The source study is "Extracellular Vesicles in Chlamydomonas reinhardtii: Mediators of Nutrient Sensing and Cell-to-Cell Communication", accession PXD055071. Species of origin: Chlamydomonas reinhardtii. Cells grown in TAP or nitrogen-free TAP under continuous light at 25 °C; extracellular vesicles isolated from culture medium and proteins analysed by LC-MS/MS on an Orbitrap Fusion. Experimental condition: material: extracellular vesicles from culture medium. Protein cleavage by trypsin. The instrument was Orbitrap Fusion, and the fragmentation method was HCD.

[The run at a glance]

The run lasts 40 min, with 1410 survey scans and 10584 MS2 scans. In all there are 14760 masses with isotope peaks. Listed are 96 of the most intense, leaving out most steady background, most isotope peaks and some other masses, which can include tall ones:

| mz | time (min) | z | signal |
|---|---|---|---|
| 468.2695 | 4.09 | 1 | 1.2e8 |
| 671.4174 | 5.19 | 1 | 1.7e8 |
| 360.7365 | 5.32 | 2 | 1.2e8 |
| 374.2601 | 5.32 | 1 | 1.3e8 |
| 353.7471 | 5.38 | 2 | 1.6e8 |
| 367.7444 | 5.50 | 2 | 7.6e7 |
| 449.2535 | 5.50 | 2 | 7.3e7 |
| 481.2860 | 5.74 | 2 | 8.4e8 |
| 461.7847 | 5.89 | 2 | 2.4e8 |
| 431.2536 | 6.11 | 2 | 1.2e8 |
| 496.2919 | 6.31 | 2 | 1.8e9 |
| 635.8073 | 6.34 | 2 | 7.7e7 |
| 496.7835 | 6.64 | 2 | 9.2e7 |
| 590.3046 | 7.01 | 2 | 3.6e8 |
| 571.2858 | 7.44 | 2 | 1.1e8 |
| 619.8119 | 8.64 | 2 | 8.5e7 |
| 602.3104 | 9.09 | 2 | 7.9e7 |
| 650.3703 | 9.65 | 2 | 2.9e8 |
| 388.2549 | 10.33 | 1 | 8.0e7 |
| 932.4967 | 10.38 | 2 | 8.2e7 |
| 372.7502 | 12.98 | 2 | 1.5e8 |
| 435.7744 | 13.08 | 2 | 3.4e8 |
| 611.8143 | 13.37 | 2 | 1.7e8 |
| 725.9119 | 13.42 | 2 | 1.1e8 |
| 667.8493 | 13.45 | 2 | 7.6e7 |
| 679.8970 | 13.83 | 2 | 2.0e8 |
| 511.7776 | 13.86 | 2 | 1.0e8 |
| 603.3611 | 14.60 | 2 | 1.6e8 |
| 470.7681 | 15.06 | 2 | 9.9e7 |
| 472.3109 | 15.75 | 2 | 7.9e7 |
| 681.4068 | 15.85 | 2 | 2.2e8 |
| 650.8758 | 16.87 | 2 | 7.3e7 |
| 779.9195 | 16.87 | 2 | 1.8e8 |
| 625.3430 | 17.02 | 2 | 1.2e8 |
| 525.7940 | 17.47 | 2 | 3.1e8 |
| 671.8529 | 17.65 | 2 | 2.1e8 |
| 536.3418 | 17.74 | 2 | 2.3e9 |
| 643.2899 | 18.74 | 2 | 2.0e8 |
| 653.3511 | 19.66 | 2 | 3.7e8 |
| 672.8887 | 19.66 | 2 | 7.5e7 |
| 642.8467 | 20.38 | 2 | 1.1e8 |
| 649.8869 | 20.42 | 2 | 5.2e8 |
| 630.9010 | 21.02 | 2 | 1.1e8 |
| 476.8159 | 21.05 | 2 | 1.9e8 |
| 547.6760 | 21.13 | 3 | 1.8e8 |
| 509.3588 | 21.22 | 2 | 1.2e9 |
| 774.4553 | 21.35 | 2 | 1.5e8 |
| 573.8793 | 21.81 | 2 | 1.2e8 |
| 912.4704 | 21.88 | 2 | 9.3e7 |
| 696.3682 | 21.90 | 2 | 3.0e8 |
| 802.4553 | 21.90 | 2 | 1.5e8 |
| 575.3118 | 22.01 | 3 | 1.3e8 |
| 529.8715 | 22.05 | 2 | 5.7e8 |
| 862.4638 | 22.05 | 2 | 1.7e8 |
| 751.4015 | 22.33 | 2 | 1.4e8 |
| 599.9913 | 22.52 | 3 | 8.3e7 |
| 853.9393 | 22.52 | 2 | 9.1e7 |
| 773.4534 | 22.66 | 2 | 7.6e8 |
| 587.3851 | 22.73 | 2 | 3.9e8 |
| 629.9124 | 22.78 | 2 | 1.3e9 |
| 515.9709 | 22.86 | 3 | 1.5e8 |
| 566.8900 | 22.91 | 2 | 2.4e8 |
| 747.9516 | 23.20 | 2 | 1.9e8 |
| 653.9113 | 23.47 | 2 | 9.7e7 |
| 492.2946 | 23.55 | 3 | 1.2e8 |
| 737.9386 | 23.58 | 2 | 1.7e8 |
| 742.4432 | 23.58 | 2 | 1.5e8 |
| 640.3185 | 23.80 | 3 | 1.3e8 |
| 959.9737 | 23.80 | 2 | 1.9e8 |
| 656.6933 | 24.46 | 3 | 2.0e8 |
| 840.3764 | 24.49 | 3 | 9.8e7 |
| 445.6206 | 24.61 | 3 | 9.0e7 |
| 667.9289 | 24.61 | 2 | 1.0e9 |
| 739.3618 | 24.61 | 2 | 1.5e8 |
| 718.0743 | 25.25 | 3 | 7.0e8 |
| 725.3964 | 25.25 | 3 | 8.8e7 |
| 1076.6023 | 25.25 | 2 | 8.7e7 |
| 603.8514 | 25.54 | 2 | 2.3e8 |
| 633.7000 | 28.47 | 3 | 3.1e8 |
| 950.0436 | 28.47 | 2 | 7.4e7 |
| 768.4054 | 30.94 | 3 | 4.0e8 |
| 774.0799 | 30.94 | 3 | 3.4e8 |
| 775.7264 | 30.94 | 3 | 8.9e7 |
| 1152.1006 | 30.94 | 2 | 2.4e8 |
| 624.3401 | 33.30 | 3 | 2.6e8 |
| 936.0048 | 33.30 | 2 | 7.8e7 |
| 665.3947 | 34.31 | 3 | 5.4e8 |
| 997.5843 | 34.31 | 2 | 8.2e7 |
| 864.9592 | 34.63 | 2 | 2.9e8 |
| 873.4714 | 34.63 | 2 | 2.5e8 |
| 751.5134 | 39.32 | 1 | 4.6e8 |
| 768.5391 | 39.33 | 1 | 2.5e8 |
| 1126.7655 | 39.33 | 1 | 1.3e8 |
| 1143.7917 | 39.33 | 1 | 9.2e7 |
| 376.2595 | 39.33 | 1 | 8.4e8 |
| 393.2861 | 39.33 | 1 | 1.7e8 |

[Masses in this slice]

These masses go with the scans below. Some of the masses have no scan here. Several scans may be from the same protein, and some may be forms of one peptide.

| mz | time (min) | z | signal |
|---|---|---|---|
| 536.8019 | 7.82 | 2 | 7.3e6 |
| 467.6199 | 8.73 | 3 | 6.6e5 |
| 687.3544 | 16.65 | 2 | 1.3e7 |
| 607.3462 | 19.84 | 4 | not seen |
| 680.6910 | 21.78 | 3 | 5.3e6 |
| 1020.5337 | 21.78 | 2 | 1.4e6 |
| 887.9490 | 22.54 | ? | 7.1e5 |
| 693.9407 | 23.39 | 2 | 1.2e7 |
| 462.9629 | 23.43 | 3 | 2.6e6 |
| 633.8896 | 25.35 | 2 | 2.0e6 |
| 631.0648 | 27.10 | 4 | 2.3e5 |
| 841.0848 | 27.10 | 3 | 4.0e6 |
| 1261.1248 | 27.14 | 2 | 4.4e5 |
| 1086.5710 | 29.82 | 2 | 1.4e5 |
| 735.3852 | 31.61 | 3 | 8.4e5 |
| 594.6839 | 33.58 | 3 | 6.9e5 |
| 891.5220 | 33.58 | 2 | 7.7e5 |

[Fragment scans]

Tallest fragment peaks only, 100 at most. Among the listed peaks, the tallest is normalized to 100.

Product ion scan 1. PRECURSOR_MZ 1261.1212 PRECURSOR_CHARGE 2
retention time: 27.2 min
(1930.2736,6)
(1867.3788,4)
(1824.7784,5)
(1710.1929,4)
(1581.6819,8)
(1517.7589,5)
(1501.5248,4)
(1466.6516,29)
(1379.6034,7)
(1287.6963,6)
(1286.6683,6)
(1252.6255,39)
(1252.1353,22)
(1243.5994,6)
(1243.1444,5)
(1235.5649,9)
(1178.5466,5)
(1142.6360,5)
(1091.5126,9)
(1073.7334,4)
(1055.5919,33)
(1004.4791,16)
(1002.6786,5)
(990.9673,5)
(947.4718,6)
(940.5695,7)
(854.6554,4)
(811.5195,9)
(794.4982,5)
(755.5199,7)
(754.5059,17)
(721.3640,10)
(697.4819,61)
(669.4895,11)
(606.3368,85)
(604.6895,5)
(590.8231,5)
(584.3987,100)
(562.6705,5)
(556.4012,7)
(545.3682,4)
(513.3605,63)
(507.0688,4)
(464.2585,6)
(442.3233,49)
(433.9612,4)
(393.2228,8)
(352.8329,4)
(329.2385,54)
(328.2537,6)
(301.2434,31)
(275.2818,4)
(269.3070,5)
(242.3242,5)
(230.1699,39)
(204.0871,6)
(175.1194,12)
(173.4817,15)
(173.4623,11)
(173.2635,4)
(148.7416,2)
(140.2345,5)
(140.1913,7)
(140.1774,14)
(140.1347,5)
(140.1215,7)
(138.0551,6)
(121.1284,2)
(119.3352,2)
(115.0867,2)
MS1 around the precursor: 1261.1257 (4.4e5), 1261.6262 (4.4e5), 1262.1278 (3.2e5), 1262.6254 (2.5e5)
Annotated peaks: y1 +R = 175.1194, y3 +FA = 393.2228, y4 +A = 464.2585, y6 +AA = 606.3368, y7 +D = 721.3640, y10 +GPE = 1004.4791, y11 +S = 1091.5126, y12 +S = 1178.5466, y13 +G = 1235.5649, y16 +SGS = 1466.6516, y17 +D = 1581.6819, y20 +GGE = 1824.7784, b1 +[TMT6plex]-V = 329.2385, b2 +L = 442.3233, b3 +A = 513.3605, b4 +A = 584.3987, b5 +I = 697.4819, b6 +G = 754.5059, b7 +G = 811.5195, b8 +E = 940.5695, b9 +D = 1055.5919, b10 +S = 1142.6360, b12 +GS = 1286.6683, b15 +GSS = 1517.7589, a1 = 301.2434, a4 = 556.4012, a5 = 669.4895, parent-NH3++ = 1252.6255, whole tag = 230.1699
Proposed peptide: [TMT6plex]-VLAAIGGEDSGSGSSGPEDAAAFAR
Confidence: very strong, 99%
Alternative assignments: none found

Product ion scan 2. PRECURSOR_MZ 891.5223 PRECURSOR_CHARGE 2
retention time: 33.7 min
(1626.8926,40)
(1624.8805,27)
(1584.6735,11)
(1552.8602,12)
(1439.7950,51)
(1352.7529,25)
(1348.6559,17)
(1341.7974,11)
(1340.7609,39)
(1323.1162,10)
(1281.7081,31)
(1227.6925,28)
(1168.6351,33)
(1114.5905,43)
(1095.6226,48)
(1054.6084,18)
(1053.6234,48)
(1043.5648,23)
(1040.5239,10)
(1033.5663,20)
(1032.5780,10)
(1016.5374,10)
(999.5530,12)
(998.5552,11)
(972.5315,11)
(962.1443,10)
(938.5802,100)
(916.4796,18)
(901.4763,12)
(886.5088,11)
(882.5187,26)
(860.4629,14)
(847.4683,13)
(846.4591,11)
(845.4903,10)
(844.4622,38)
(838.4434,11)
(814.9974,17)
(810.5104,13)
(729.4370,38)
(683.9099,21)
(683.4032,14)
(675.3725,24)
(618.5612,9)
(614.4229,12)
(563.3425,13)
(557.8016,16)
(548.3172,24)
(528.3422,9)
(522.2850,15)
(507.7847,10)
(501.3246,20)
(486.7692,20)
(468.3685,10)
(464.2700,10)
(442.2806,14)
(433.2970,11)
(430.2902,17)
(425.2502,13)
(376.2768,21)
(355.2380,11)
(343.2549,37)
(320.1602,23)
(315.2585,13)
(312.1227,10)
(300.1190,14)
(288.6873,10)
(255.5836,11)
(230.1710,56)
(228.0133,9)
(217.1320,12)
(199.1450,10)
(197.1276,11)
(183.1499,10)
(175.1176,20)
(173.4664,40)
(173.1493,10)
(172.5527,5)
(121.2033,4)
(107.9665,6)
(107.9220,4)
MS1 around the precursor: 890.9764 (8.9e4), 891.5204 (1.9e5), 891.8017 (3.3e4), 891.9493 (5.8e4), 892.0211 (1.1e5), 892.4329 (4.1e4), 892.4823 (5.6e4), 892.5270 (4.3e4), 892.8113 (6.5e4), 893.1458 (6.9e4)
Annotated peaks: y1 +R = 175.1176, y4 +PVA = 442.2806, y8 = 810.5104, y10 +GA = 938.5802, y11 +D = 1053.6234, y12 +D = 1168.6351, y13 +L = 1281.7081, y14 +A = 1352.7529, y15 +S = 1439.7950, b1 +[TMT6plex]-L = 343.2549, b2 +S = 430.2902, b3 +A = 501.3246, b5 +LD = 729.4370, b6 +D = 844.4622, b7 +G = 901.4763, b8 +A = 972.5315, b9 +A = 1043.5648, b10 +A = 1114.5905, b11 +L = 1227.6925, b12 +L = 1340.7609, y4-NH3 = 425.2502, a1 = 315.2585, parent-H2O++ = 882.5187, internal-PV = 197.1276, whole tag = 230.1710
Proposed peptide: [TMT6plex]-LSALDDGAAALLPVAR
Confidence: very strong, 99%
Alternative assignments: none found

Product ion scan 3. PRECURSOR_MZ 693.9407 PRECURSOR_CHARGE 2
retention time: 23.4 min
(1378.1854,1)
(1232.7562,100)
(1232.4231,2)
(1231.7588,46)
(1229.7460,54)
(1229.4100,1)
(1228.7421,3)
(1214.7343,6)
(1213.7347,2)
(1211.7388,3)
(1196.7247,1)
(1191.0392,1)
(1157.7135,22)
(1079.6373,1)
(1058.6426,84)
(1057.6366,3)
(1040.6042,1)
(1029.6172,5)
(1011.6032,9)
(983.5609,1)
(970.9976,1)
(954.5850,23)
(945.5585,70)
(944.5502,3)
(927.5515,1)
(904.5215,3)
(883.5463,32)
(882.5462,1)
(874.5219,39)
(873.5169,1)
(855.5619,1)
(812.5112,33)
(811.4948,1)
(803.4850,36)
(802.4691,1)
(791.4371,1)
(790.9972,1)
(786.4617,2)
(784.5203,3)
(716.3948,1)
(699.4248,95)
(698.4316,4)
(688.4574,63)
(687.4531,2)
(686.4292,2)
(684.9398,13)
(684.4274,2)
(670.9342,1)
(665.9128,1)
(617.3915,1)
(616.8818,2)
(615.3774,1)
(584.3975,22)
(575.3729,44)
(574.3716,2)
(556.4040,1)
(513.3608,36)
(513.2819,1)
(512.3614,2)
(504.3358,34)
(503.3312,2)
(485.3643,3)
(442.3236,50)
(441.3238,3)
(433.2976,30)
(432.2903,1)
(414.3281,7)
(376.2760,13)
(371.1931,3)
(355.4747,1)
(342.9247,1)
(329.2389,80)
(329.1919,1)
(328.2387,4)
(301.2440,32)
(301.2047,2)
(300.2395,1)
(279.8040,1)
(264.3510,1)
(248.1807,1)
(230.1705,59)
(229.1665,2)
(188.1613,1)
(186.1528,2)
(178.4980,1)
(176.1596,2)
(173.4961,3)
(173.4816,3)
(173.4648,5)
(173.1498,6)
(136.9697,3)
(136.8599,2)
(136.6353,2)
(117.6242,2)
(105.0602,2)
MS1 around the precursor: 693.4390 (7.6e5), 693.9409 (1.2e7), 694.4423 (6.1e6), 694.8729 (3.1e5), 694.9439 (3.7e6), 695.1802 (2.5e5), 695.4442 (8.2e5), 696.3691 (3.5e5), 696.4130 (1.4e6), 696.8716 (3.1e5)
Annotated peaks: y1 +K[TMT6plex] = 376.2760, y2 +G = 433.2976, y3 +A = 504.3358, y4 +A = 575.3729, y5 +I = 688.4574, y6 +D = 803.4850, y7 +A = 874.5219, y8 +A = 945.5585, y9 +I = 1058.6426, b1 +[TMT6plex]-V = 329.2389, b2 +I = 442.3236, b3 +A = 513.3608, b4 +A = 584.3975, b5 +D = 699.4248, b6 +I = 812.5112, b7 +A = 883.5463, b8 +A = 954.5850, b9 +G = 1011.6032, y6-NH3 = 786.4617, y8-H2O = 927.5515, a1 = 301.2440, a2 = 414.3281, a3 = 485.3643, a4 = 556.4040, parent-H2O++ = 684.9398, internal-IAAD = 371.1931, whole tag = 230.1705
Proposed peptide: [TMT6plex]-VIAADIAAGK[TMT6plex]
Confidence: very strong, 99%
Alternative assignments: none found

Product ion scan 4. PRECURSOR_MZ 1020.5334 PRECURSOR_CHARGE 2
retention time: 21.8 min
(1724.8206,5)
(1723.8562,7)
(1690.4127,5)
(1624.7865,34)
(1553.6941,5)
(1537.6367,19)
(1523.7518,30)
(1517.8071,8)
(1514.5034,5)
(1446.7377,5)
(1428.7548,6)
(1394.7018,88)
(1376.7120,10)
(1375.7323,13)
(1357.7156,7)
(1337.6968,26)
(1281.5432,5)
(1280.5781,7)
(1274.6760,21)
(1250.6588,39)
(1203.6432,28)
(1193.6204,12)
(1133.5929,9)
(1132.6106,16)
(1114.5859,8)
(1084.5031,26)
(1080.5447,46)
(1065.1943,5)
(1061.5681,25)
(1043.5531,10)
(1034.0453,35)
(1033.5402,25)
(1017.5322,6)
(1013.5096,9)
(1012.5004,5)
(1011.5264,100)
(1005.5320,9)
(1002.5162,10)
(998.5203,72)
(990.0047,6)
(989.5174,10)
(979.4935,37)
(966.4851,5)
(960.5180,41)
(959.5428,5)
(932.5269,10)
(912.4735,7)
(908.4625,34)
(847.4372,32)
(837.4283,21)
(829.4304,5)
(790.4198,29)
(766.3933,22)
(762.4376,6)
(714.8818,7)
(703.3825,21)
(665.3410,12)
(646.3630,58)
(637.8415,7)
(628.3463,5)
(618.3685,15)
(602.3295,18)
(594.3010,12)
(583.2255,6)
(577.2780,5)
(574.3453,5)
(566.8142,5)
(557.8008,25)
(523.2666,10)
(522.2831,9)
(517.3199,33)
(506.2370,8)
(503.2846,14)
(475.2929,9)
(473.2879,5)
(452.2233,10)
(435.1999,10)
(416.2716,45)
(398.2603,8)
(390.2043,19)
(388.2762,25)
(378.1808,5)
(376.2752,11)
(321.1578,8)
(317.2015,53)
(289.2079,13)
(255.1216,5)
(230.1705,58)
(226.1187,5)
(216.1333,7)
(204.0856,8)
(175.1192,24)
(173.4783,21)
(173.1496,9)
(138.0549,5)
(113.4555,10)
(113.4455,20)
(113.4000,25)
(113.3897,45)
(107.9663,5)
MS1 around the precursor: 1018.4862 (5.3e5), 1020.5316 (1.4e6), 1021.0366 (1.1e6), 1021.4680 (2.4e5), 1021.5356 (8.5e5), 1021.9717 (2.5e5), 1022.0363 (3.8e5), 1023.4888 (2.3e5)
Annotated peaks: y1 +R = 175.1192, y4 +GGY = 452.2233, y5 +A = 523.2666, y6 +A = 594.3010, y7 +A = 665.3410, y8 +T = 766.3933, y9 +A = 837.4283, y10 +A = 908.4625, y11 +A = 979.4935, y12 +T = 1080.5447, y13 +L = 1193.6204, y14 +G = 1250.6588, y15 +S = 1337.6968, y16 +G = 1394.7018, y17 +E = 1523.7518, y18 +T = 1624.7865, y19 +V = 1723.8562, b1 +[TMT6plex]-S = 317.2015, b2 +V = 416.2716, b3 +T = 517.3199, b4 +E = 646.3630, b5 +G = 703.3825, b6 +S = 790.4198, b7 +G = 847.4372, b8 +L = 960.5180, b9 +T = 1061.5681, b10 +A = 1132.6106, b11 +A = 1203.6432, b12 +A = 1274.6760, b13 +T = 1375.7323, b14 +A = 1446.7377, b15 +A = 1517.8071, y2-NH3 = 321.1578, y3-NH3 = 378.1808, y4-NH3 = 435.1999, y5-NH3 = 506.2370, y6-NH3 = 577.2780, y16-H2O = 1376.7120, b2-H2O = 398.2603, b4-H2O = 628.3463, b7-H2O = 829.4304, b9-H2O = 1043.5531, b10-H2O = 1114.5859, b13-H2O = 1357.7156, b14-H2O = 1428.7548, a1 = 289.2079, a2 = 388.2762, a4 = 618.3685, a8 = 932.5269, parent-H2O++ = 1011.5264, whole tag = 230.1705
Proposed peptide: [TMT6plex]-SVTEGSGLTAAATAAAGGYR
Confidence: very strong, 99%
Alternative assignments: none found

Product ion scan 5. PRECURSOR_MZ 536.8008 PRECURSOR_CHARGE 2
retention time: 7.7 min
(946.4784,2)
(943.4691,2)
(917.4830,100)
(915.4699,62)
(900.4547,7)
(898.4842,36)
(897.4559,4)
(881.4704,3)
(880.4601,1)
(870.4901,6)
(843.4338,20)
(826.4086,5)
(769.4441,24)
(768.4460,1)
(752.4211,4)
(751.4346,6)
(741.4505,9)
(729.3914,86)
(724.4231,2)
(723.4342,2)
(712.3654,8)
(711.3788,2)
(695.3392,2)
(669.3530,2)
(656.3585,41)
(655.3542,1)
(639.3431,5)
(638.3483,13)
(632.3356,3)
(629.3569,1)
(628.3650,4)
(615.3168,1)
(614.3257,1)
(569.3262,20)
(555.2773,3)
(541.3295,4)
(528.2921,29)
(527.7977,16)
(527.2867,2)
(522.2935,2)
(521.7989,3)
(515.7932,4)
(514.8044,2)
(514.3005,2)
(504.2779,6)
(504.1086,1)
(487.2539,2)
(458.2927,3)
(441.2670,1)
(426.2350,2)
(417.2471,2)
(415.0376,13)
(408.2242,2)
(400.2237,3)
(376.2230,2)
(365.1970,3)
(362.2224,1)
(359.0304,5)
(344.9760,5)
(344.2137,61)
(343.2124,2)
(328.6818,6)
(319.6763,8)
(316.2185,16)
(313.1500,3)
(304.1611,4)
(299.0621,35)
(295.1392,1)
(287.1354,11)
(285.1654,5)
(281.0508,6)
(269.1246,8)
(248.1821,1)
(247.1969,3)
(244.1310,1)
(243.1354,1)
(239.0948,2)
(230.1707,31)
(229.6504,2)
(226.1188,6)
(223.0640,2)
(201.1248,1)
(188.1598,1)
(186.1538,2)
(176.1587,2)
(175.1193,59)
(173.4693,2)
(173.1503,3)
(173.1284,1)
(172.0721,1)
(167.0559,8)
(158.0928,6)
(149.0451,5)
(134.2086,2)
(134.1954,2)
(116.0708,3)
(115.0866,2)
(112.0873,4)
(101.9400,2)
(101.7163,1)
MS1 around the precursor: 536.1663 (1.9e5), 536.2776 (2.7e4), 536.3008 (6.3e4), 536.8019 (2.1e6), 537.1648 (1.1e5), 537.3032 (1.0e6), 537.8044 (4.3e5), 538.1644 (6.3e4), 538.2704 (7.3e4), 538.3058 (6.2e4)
Annotated peaks: y1 +R = 175.1193, y2 +E = 304.1611, y3 +I = 417.2471, y4 +S = 504.2779, y5 +Q = 632.3356, y6 +P = 729.3914, y6++ = 365.1970, b1 +[TMT6plex]-N = 344.2137, b2 +P = 441.2670, b3 +Q = 569.3262, b4 +S = 656.3585, b5 +I = 769.4441, b6 +E = 898.4842, y1-NH3 = 158.0928, y2-NH3 = 287.1354, y3-NH3 = 400.2237, y4-NH3 = 487.2539, y4-NH3++ = 244.1310, y5-H2O = 614.3257, y5-NH3 = 615.3168, y6-H2O = 711.3788, y6-NH3 = 712.3654, b4-H2O = 638.3483, b5-H2O = 751.4346, b5-NH3 = 752.4211, a1 = 316.2185, a3 = 541.3295, a4 = 628.3650, a5 = 741.4505, a6 = 870.4901, parent-H2O++ = 527.7977, parent-NH3++ = 528.2921, internal-SI-CO = 173.1284, internal-SI = 201.1248, internal-PQ = 226.1188, internal-IE = 243.1354, internal-PQS-H2O = 295.1392, internal-PQS = 313.1500, internal-PQSI = 426.2350, internal-PQSIE = 555.2773, immonium R-NH3 = 112.0873, whole tag = 230.1707
Proposed peptide: [TMT6plex]-NPQSIER
Confidence: very strong, 99%
Alternative assignments: none found

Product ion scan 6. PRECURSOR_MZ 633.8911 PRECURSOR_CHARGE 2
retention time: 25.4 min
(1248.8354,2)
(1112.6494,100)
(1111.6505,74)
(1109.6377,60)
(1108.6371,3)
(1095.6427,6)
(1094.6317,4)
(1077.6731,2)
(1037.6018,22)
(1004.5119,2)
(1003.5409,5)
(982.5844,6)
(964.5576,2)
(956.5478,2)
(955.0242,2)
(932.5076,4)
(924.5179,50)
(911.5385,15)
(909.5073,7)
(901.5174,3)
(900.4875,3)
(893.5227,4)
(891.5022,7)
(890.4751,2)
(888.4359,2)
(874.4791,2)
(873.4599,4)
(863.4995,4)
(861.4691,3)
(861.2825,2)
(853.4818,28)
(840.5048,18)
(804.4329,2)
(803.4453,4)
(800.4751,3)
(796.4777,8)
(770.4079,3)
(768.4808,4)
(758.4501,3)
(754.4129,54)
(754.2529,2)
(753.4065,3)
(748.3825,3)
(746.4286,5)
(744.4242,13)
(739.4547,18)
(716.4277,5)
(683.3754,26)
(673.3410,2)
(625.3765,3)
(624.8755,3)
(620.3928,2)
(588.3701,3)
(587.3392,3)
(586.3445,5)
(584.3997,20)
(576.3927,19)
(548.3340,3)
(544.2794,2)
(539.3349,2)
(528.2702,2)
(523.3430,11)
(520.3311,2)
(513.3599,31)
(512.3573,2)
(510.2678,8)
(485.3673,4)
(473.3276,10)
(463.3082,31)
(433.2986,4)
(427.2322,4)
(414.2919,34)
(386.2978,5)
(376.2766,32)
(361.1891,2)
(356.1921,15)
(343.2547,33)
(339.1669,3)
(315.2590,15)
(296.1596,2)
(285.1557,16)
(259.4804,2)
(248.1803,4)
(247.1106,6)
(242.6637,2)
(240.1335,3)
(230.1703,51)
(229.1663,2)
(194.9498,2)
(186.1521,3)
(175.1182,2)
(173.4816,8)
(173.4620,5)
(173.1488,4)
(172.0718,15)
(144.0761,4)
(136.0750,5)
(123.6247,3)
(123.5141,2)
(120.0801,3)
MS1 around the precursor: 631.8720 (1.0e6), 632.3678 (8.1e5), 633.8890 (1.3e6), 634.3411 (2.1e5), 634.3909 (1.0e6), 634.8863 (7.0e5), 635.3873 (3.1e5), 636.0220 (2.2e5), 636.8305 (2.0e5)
Annotated peaks: y1 +K[TMT6plex] = 376.2766, y2 +F = 523.3430, y3 +C[Carbamidomethyl] = 683.3754, y4 +A = 754.4129, y5 +V = 853.4818, y6 +A = 924.5179, b1 +[TMT6plex]-L = 343.2547, b2 +A = 414.2919, b3 +V = 513.3599, b4 +A = 584.3997, b5 +C[Carbamidomethyl] = 744.4242, b6 +F = 891.5022, a1 = 315.2590, a2 = 386.2978, a3 = 485.3673, a6 = 863.4995, parent-H2O++ = 624.8755, parent-NH3++ = 625.3765, immonium F = 120.0801, whole tag = 230.1703
Proposed peptide: [TMT6plex]-LAVAC[Carbamidomethyl]FK[TMT6plex]
Confidence: strong, 90%
Alternative assignments: none found

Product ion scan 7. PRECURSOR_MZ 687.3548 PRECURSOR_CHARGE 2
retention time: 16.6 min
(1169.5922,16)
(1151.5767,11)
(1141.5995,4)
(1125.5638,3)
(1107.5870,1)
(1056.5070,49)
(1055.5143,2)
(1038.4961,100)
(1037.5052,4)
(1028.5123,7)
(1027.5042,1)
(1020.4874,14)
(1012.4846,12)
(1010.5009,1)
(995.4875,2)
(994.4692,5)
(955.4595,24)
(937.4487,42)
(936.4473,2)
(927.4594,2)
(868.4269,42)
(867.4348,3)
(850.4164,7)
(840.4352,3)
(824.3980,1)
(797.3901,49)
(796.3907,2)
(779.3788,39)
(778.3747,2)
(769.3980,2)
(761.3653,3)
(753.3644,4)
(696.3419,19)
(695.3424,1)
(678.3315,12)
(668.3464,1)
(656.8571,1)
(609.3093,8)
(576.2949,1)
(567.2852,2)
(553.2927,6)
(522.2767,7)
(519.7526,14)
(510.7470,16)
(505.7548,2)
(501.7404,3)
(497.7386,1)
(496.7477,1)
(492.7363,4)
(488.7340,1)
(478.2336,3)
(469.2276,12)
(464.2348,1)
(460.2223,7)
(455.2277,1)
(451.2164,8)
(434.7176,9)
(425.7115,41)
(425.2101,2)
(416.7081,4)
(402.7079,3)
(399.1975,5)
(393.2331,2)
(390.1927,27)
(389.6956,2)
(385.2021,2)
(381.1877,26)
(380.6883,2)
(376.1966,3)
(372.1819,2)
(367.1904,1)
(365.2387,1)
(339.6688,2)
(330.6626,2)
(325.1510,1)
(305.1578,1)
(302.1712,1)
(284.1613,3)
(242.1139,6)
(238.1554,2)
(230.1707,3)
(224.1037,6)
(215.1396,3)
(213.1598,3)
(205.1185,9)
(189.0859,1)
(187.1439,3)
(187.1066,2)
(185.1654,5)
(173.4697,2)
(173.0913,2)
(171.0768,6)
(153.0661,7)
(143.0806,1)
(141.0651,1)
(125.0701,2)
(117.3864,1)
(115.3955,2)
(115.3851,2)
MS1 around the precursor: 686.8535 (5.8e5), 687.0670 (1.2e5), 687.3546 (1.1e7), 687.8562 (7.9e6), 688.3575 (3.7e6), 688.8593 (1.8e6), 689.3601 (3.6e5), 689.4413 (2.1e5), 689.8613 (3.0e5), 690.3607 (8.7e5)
Annotated peaks: y2 +VS = 205.1185, b1 +[TMT6plex]-Y = 393.2331, b2 +E = 522.2767, b3 +S = 609.3093, b4 +S = 696.3419, b5 +T = 797.3901, b6 +A = 868.4269, b7 +S = 955.4595, b8 +T = 1056.5070, b9 +L = 1169.5922, y2-H2O = 187.1066, b4-H2O = 678.3315, b5-H2O = 779.3788, b6-H2O = 850.4164, b7-H2O = 937.4487, b8-H2O = 1038.4961, b9-H2O = 1151.5767, a1 = 365.2387, a4 = 668.3464, a5 = 769.3980, a6 = 840.4352, a7 = 927.4594, a8 = 1028.5123, a9 = 1141.5995, internal-ST-H2O = 171.0768, internal-TA = 173.0913, internal-LV-CO = 185.1654, internal-TL-CO = 187.1439, internal-ST = 189.0859, internal-LV = 213.1598, internal-TL = 215.1396, internal-STL-H2O = 284.1613, internal-STL = 302.1712, whole tag = 230.1707
Proposed peptide: [TMT6plex]-YESSTASTLVS
Confidence: very strong, 99%
Alternative assignments: none found

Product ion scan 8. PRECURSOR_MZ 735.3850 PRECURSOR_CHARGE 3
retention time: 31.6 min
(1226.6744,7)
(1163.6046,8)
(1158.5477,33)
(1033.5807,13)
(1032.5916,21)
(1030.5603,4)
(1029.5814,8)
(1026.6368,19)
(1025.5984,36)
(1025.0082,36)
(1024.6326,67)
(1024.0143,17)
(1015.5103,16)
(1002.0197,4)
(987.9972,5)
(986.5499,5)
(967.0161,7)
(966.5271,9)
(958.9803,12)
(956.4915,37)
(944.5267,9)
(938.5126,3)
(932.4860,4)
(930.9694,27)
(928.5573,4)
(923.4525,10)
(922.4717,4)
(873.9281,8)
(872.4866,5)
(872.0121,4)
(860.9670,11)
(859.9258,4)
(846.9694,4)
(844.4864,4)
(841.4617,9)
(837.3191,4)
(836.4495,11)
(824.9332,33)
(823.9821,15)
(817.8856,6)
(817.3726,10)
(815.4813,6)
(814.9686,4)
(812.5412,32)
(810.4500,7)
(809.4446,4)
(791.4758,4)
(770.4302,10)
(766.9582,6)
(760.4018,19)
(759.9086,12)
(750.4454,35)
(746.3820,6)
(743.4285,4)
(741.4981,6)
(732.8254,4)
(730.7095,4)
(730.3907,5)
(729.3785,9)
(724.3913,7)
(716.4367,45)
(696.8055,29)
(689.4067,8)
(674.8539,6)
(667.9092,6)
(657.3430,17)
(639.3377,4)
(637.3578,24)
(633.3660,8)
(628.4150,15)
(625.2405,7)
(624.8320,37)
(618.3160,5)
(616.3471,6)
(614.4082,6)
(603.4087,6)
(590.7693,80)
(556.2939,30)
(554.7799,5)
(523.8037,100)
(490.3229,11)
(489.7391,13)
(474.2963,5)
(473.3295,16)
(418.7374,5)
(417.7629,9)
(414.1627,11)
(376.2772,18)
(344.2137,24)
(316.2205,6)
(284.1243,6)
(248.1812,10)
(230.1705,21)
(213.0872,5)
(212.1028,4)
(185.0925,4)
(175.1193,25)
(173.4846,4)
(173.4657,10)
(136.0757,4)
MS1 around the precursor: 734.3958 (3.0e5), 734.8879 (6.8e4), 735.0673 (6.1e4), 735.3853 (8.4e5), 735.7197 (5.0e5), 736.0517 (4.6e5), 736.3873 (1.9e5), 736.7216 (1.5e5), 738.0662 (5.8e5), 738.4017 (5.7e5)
Annotated peaks: none
Proposed peptide: unassigned

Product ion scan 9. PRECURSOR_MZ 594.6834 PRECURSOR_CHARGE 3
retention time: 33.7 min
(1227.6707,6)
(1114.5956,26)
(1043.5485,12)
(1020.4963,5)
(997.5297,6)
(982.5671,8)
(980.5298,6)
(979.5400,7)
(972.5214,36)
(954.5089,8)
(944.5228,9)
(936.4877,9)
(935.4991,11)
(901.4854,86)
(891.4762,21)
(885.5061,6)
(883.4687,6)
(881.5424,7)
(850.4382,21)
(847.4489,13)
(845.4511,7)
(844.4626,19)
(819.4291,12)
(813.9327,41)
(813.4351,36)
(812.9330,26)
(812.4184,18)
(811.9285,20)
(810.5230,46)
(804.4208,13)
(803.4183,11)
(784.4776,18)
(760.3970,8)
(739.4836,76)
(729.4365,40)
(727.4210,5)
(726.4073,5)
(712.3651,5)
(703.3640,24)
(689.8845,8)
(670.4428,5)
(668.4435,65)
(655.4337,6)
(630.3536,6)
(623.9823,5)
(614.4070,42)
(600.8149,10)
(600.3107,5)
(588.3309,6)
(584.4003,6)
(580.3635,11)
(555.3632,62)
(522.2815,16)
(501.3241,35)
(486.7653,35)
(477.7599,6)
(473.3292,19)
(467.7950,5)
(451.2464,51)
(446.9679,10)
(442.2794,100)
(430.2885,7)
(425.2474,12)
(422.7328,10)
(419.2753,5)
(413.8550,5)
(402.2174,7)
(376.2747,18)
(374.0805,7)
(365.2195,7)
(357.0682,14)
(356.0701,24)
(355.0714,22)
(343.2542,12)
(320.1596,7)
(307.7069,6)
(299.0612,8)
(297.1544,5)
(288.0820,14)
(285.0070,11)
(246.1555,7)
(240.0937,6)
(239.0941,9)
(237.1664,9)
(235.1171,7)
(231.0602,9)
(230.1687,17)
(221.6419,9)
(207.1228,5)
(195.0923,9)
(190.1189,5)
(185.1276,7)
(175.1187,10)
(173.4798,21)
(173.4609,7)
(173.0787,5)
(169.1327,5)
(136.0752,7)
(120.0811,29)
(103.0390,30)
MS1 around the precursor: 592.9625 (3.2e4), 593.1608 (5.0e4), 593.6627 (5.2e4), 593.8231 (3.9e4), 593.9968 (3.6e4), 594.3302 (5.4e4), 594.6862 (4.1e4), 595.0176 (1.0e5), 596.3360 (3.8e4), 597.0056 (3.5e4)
Same neutral mass as scan 2, in a different charge state and at about the same time. Recurring here: that scan's b7, b8, b9, b10, b11, y1, y4 and y8.
Annotated peaks: y1 +R = 175.1187, y2 +A = 246.1555, y4 +PV = 442.2794, y4++ = 221.6419, y5 +L = 555.3632, y6 +L = 668.4435, y7 +A = 739.4836, y8 +A = 810.5230, b1 +[TMT6plex]-L = 343.2542, b2 +S = 430.2885, b3 +A = 501.3241, b4 +L = 614.4070, b5 +D = 729.4365, b6 +D = 844.4626, b7 +G = 901.4854, b8 +A = 972.5214, b9 +A = 1043.5485, b10 +A = 1114.5956, b11 +L = 1227.6707, y4-NH3 = 425.2474, b7-H2O = 883.4687, b8-H2O = 954.5089, a3 = 473.3292, a8 = 944.5228, internal-AL = 185.1276, internal-DD = 231.0602, internal-DDG = 288.0820, whole tag = 230.1687
Proposed peptide: [TMT6plex]-LSALDDGAAALLPVAR
Confidence: very strong, 99%
Alternative assignments: none found

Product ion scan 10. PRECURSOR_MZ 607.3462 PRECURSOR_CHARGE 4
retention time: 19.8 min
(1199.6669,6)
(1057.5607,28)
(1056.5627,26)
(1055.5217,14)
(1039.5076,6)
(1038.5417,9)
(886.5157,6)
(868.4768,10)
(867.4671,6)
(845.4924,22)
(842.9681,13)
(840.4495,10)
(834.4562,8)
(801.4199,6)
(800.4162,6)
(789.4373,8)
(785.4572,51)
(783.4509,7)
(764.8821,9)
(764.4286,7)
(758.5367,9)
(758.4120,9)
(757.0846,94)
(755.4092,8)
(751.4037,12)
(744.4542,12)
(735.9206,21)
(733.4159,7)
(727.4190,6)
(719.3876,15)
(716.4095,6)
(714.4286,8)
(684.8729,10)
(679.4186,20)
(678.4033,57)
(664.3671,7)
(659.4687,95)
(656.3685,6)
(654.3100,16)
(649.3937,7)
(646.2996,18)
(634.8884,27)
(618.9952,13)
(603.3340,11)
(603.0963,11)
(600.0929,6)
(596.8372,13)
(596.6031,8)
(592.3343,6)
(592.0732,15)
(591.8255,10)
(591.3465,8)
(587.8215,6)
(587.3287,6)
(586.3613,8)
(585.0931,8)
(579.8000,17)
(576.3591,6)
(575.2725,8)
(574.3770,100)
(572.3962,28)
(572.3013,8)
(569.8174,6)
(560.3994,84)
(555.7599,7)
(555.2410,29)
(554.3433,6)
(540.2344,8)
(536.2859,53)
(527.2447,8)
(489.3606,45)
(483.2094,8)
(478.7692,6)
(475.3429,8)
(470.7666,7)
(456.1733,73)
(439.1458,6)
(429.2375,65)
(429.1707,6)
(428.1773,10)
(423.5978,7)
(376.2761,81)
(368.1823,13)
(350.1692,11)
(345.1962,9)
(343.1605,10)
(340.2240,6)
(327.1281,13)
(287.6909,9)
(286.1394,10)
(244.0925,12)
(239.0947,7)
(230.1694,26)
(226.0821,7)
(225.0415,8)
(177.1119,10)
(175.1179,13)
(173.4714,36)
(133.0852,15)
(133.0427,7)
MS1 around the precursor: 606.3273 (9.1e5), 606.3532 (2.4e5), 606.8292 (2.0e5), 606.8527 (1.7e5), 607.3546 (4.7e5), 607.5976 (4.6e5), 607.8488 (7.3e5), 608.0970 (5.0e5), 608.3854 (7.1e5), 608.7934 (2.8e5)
Annotated peaks: y1 +K[TMT6plex] = 376.2761, y2 +V = 475.3429, y3 +P = 572.3962, y8++ = 586.3613, y9++ +P = 634.8884, y9+++ = 423.5978, y10++ +S = 678.4033, y11++ +D = 735.9206, y12++ +V = 785.4572, y13++ +D = 842.9681, b5++ = 429.2375, b6++ +V = 478.7692, b7++ +D = 536.2859, b8++ +S = 579.8000, b10++ +PL = 684.8729, b11++ +C[Carbamidomethyl] = 764.8821, b12++ +A = 800.4162, b14+++ +VR = 618.9952, y13-NH3++ = 834.4562, b5-NH3 = 840.4495, parent-NH3++++ = 603.0963, immonium C(cam) = 133.0427, whole tag = 230.1694
Proposed peptide: [TMT6plex]-VRQEDVDSPLC[Carbamidomethyl]AVRPVK[TMT6plex]
Confidence: very strong, 99%
Alternative assignments: none found

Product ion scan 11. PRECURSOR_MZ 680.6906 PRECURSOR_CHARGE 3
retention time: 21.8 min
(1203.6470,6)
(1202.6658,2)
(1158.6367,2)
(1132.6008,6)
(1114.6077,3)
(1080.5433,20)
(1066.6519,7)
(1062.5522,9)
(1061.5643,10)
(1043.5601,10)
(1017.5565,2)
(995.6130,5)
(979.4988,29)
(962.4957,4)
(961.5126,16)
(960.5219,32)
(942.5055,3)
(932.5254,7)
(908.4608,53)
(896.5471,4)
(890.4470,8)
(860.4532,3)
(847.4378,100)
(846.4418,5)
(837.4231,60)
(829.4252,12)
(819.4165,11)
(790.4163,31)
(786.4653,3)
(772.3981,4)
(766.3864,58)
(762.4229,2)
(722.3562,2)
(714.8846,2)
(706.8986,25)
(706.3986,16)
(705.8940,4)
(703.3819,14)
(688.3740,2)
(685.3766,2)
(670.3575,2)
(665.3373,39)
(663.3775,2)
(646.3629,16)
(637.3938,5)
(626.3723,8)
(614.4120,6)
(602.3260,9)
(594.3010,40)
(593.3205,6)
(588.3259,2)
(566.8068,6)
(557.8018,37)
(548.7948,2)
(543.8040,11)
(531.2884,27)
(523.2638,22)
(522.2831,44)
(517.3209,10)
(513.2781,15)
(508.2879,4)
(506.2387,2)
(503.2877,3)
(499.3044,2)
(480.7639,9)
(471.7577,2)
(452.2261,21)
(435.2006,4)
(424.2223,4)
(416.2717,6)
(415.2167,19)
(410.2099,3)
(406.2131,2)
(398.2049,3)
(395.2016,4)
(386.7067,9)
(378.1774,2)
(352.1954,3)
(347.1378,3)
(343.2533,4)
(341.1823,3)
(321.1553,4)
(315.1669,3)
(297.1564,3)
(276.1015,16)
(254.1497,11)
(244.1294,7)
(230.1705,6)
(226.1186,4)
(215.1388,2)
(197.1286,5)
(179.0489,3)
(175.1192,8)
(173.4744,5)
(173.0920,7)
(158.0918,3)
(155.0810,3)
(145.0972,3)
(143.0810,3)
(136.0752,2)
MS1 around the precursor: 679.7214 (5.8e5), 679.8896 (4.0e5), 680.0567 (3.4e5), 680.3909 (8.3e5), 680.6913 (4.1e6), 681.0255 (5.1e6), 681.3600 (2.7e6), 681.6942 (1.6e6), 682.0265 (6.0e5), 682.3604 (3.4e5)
The same neutral mass as scan 4, in a different charge state and at about the same time. Shared peaks include that scan's y5, y6, y7, y8, y9, y10, y11 and y12.
Annotated peaks: y1 +R = 175.1192, y3 +GY = 395.2016, y4 +G = 452.2261, y5 +A = 523.2638, y6 +A = 594.3010, y7 +A = 665.3373, y8 +T = 766.3864, y9 +A = 837.4231, y10 +A = 908.4608, y11 +A = 979.4988, y12 +T = 1080.5433, b2 +[TMT6plex]-SV = 416.2717, b3 +T = 517.3209, b4 +E = 646.3629, b5 +G = 703.3819, b6 +S = 790.4163, b7 +G = 847.4378, b8 +L = 960.5219, b9 +T = 1061.5643, b10 +A = 1132.6008, b11 +A = 1203.6470, y1-NH3 = 158.0918, y2-NH3 = 321.1553, y3-NH3 = 378.1774, y4-NH3 = 435.2006, y5-NH3 = 506.2387, y9-H2O = 819.4165, y9-H2O++ = 410.2099, y10-H2O = 890.4470, b3-H2O = 499.3044, b5-H2O = 685.3766, b6-H2O = 772.3981, b7-H2O = 829.4252, b8-H2O = 942.5055, b9-H2O = 1043.5601, a6 = 762.4229, a8 = 932.5254, internal-AA = 143.0810, internal-TA-CO = 145.0972, internal-TA-H2O = 155.0810, internal-TA = 173.0920, internal-LT-H2O = 197.1286, internal-LT = 215.1388, internal-TAA-H2O = 226.1186, internal-TAA = 244.1294, internal-GSGL = 315.1669, immonium Y = 136.0752, whole tag = 230.1705
Proposed peptide: [TMT6plex]-SVTEGSGLTAAATAAAGGYR
Confidence: very strong, 99%
Alternative assignments: none found

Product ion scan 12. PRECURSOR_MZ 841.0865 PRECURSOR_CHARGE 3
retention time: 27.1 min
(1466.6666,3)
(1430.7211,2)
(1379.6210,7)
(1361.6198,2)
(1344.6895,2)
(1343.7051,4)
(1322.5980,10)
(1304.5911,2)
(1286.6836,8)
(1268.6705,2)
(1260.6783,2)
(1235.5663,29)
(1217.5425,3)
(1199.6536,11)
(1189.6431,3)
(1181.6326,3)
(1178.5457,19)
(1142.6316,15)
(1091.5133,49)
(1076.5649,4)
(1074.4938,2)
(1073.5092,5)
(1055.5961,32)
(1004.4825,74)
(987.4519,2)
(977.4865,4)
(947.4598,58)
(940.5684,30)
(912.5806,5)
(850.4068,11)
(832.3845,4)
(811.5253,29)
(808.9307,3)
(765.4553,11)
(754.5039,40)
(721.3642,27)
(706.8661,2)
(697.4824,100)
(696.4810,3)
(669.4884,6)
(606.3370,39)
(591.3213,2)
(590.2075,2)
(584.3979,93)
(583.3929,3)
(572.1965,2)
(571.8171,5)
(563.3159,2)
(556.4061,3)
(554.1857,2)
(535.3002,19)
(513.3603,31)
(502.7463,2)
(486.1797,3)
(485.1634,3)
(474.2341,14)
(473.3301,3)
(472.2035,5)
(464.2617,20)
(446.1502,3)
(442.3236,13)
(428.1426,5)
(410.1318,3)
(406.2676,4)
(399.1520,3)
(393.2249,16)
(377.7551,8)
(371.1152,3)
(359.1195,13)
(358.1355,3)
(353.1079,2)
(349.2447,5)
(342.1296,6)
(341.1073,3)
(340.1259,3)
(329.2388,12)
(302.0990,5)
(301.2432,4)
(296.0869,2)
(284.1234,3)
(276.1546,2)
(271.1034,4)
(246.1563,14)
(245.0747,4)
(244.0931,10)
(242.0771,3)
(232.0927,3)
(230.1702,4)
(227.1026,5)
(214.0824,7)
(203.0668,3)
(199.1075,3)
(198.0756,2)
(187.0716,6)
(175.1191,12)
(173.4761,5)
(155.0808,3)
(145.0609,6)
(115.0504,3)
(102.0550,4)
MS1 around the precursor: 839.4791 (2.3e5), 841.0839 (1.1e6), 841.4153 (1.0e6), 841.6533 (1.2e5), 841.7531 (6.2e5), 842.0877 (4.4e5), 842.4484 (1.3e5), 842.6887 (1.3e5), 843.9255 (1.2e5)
Same neutral mass as scan 1, in a different charge state and at about the same time. Shared peaks include scan 1's y3, y4, y6, y7, y10, y11, y12 and y13.
Annotated peaks: y1 +R = 175.1191, y2 +A = 246.1563, y3 +F = 393.2249, y4 +A = 464.2617, y5 +A = 535.3002, y6 +A = 606.3370, y7 +D = 721.3642, y8 +E = 850.4068, y9 +P = 947.4598, y9++ = 474.2341, y10 +G = 1004.4825, y10++ = 502.7463, y11 +S = 1091.5133, y12 +S = 1178.5457, y13 +G = 1235.5663, y14 +S = 1322.5980, y15 +G = 1379.6210, b1 +[TMT6plex]-V = 329.2388, b2 +L = 442.3236, b3 +A = 513.3603, b4 +A = 584.3979, b5 +I = 697.4824, b6 +G = 754.5039, b7 +G = 811.5253, b8 +E = 940.5684, b9 +D = 1055.5961, b10 +S = 1142.6316, b11 +G = 1199.6536, b12 +S = 1286.6836, b13 +G = 1343.7051, y10-NH3 = 987.4519, y11-H2O = 1073.5092, y11-NH3 = 1074.4938, y14-H2O = 1304.5911, y15-H2O = 1361.6198, b11-H2O = 1181.6326, b12-H2O = 1268.6705, a1 = 301.2432, a4 = 556.4061, a5 = 669.4884, internal-GG = 115.0504, internal-SG = 145.0609, internal-GP = 155.0808, internal-GE = 187.0716, internal-PE-CO = 199.1075, internal-DS = 203.0668, internal-SGS-H2O = 214.0824, internal-PE = 227.1026, internal-SGS = 232.0927, internal-GGE = 244.0931, internal-GPE = 284.1234, internal-GED = 302.0990, internal-PED = 342.1296, internal-GGED = 359.1195, internal-GPED = 399.1520, immonium E = 102.0550, whole tag = 230.1702
Proposed peptide: [TMT6plex]-VLAAIGGEDSGSGSSGPEDAAAFAR
Confidence: very strong, 99%
Alternative assignments: none found

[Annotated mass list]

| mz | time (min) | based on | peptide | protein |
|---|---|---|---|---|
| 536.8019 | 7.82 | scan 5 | [TMT6plex]-NPQSIER | Chitinase (A0A2K3DBP7) |
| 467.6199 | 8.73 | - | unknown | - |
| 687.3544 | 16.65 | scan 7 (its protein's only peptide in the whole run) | [TMT6plex]-YESSTASTLVS | Small ribosomal subunit protein uS15 N-terminal domain-containing protein (A8IGY1) (rests on one peptide) |
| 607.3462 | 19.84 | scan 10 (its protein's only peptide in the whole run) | [TMT6plex]-VRQEDVDSPLC[Carbamidomethyl]AVRPVK[TMT6plex] | ATPC (rests on one peptide) |
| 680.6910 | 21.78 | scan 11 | [TMT6plex]-SVTEGSGLTAAATAAAGGYR | Chitinase (A0A2K3DBP7) |
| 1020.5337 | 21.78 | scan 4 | [TMT6plex]-SVTEGSGLTAAATAAAGGYR | Chitinase (A0A2K3DBP7) |
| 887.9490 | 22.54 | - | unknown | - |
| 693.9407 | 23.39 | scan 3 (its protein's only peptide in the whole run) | [TMT6plex]-VIAADIAAGK[TMT6plex] | FAS1 domain-containing protein (A0A2K3DP33) (rests on one peptide) |
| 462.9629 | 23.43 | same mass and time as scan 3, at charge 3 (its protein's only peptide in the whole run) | [TMT6plex]-VIAADIAAGK[TMT6plex] | FAS1 domain-containing protein (A0A2K3DP33) (rests on one peptide) |
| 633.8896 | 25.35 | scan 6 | [TMT6plex]-LAVAC[Carbamidomethyl]FK[TMT6plex] | Chitinase (A0A2K3DBP7) |
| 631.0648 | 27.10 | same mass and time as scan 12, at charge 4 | [TMT6plex]-VLAAIGGEDSGSGSSGPEDAAAFAR | Chitinase (A0A2K3DBP7) |
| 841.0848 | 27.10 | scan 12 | [TMT6plex]-VLAAIGGEDSGSGSSGPEDAAAFAR | Chitinase (A0A2K3DBP7) |
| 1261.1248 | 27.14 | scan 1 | [TMT6plex]-VLAAIGGEDSGSGSSGPEDAAAFAR | Chitinase (A0A2K3DBP7) |
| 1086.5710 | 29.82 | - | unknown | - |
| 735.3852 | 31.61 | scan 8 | unknown | - |
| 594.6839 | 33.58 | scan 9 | [TMT6plex]-LSALDDGAAALLPVAR | Chitinase (A0A2K3DBP7) |
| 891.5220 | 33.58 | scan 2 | [TMT6plex]-LSALDDGAAALLPVAR | Chitinase (A0A2K3DBP7) |

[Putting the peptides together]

- Scans 1, 2, 4, 5, 6, 9, 11 and 12: 5 peptides of Chitinase (CHLRE_10g458350v5, A0A2K3DBP7). These scans cover residues 992-1016, 1020-1026, 1483-1502, 3045-3060 and 3633-3639 of its 9051 residues.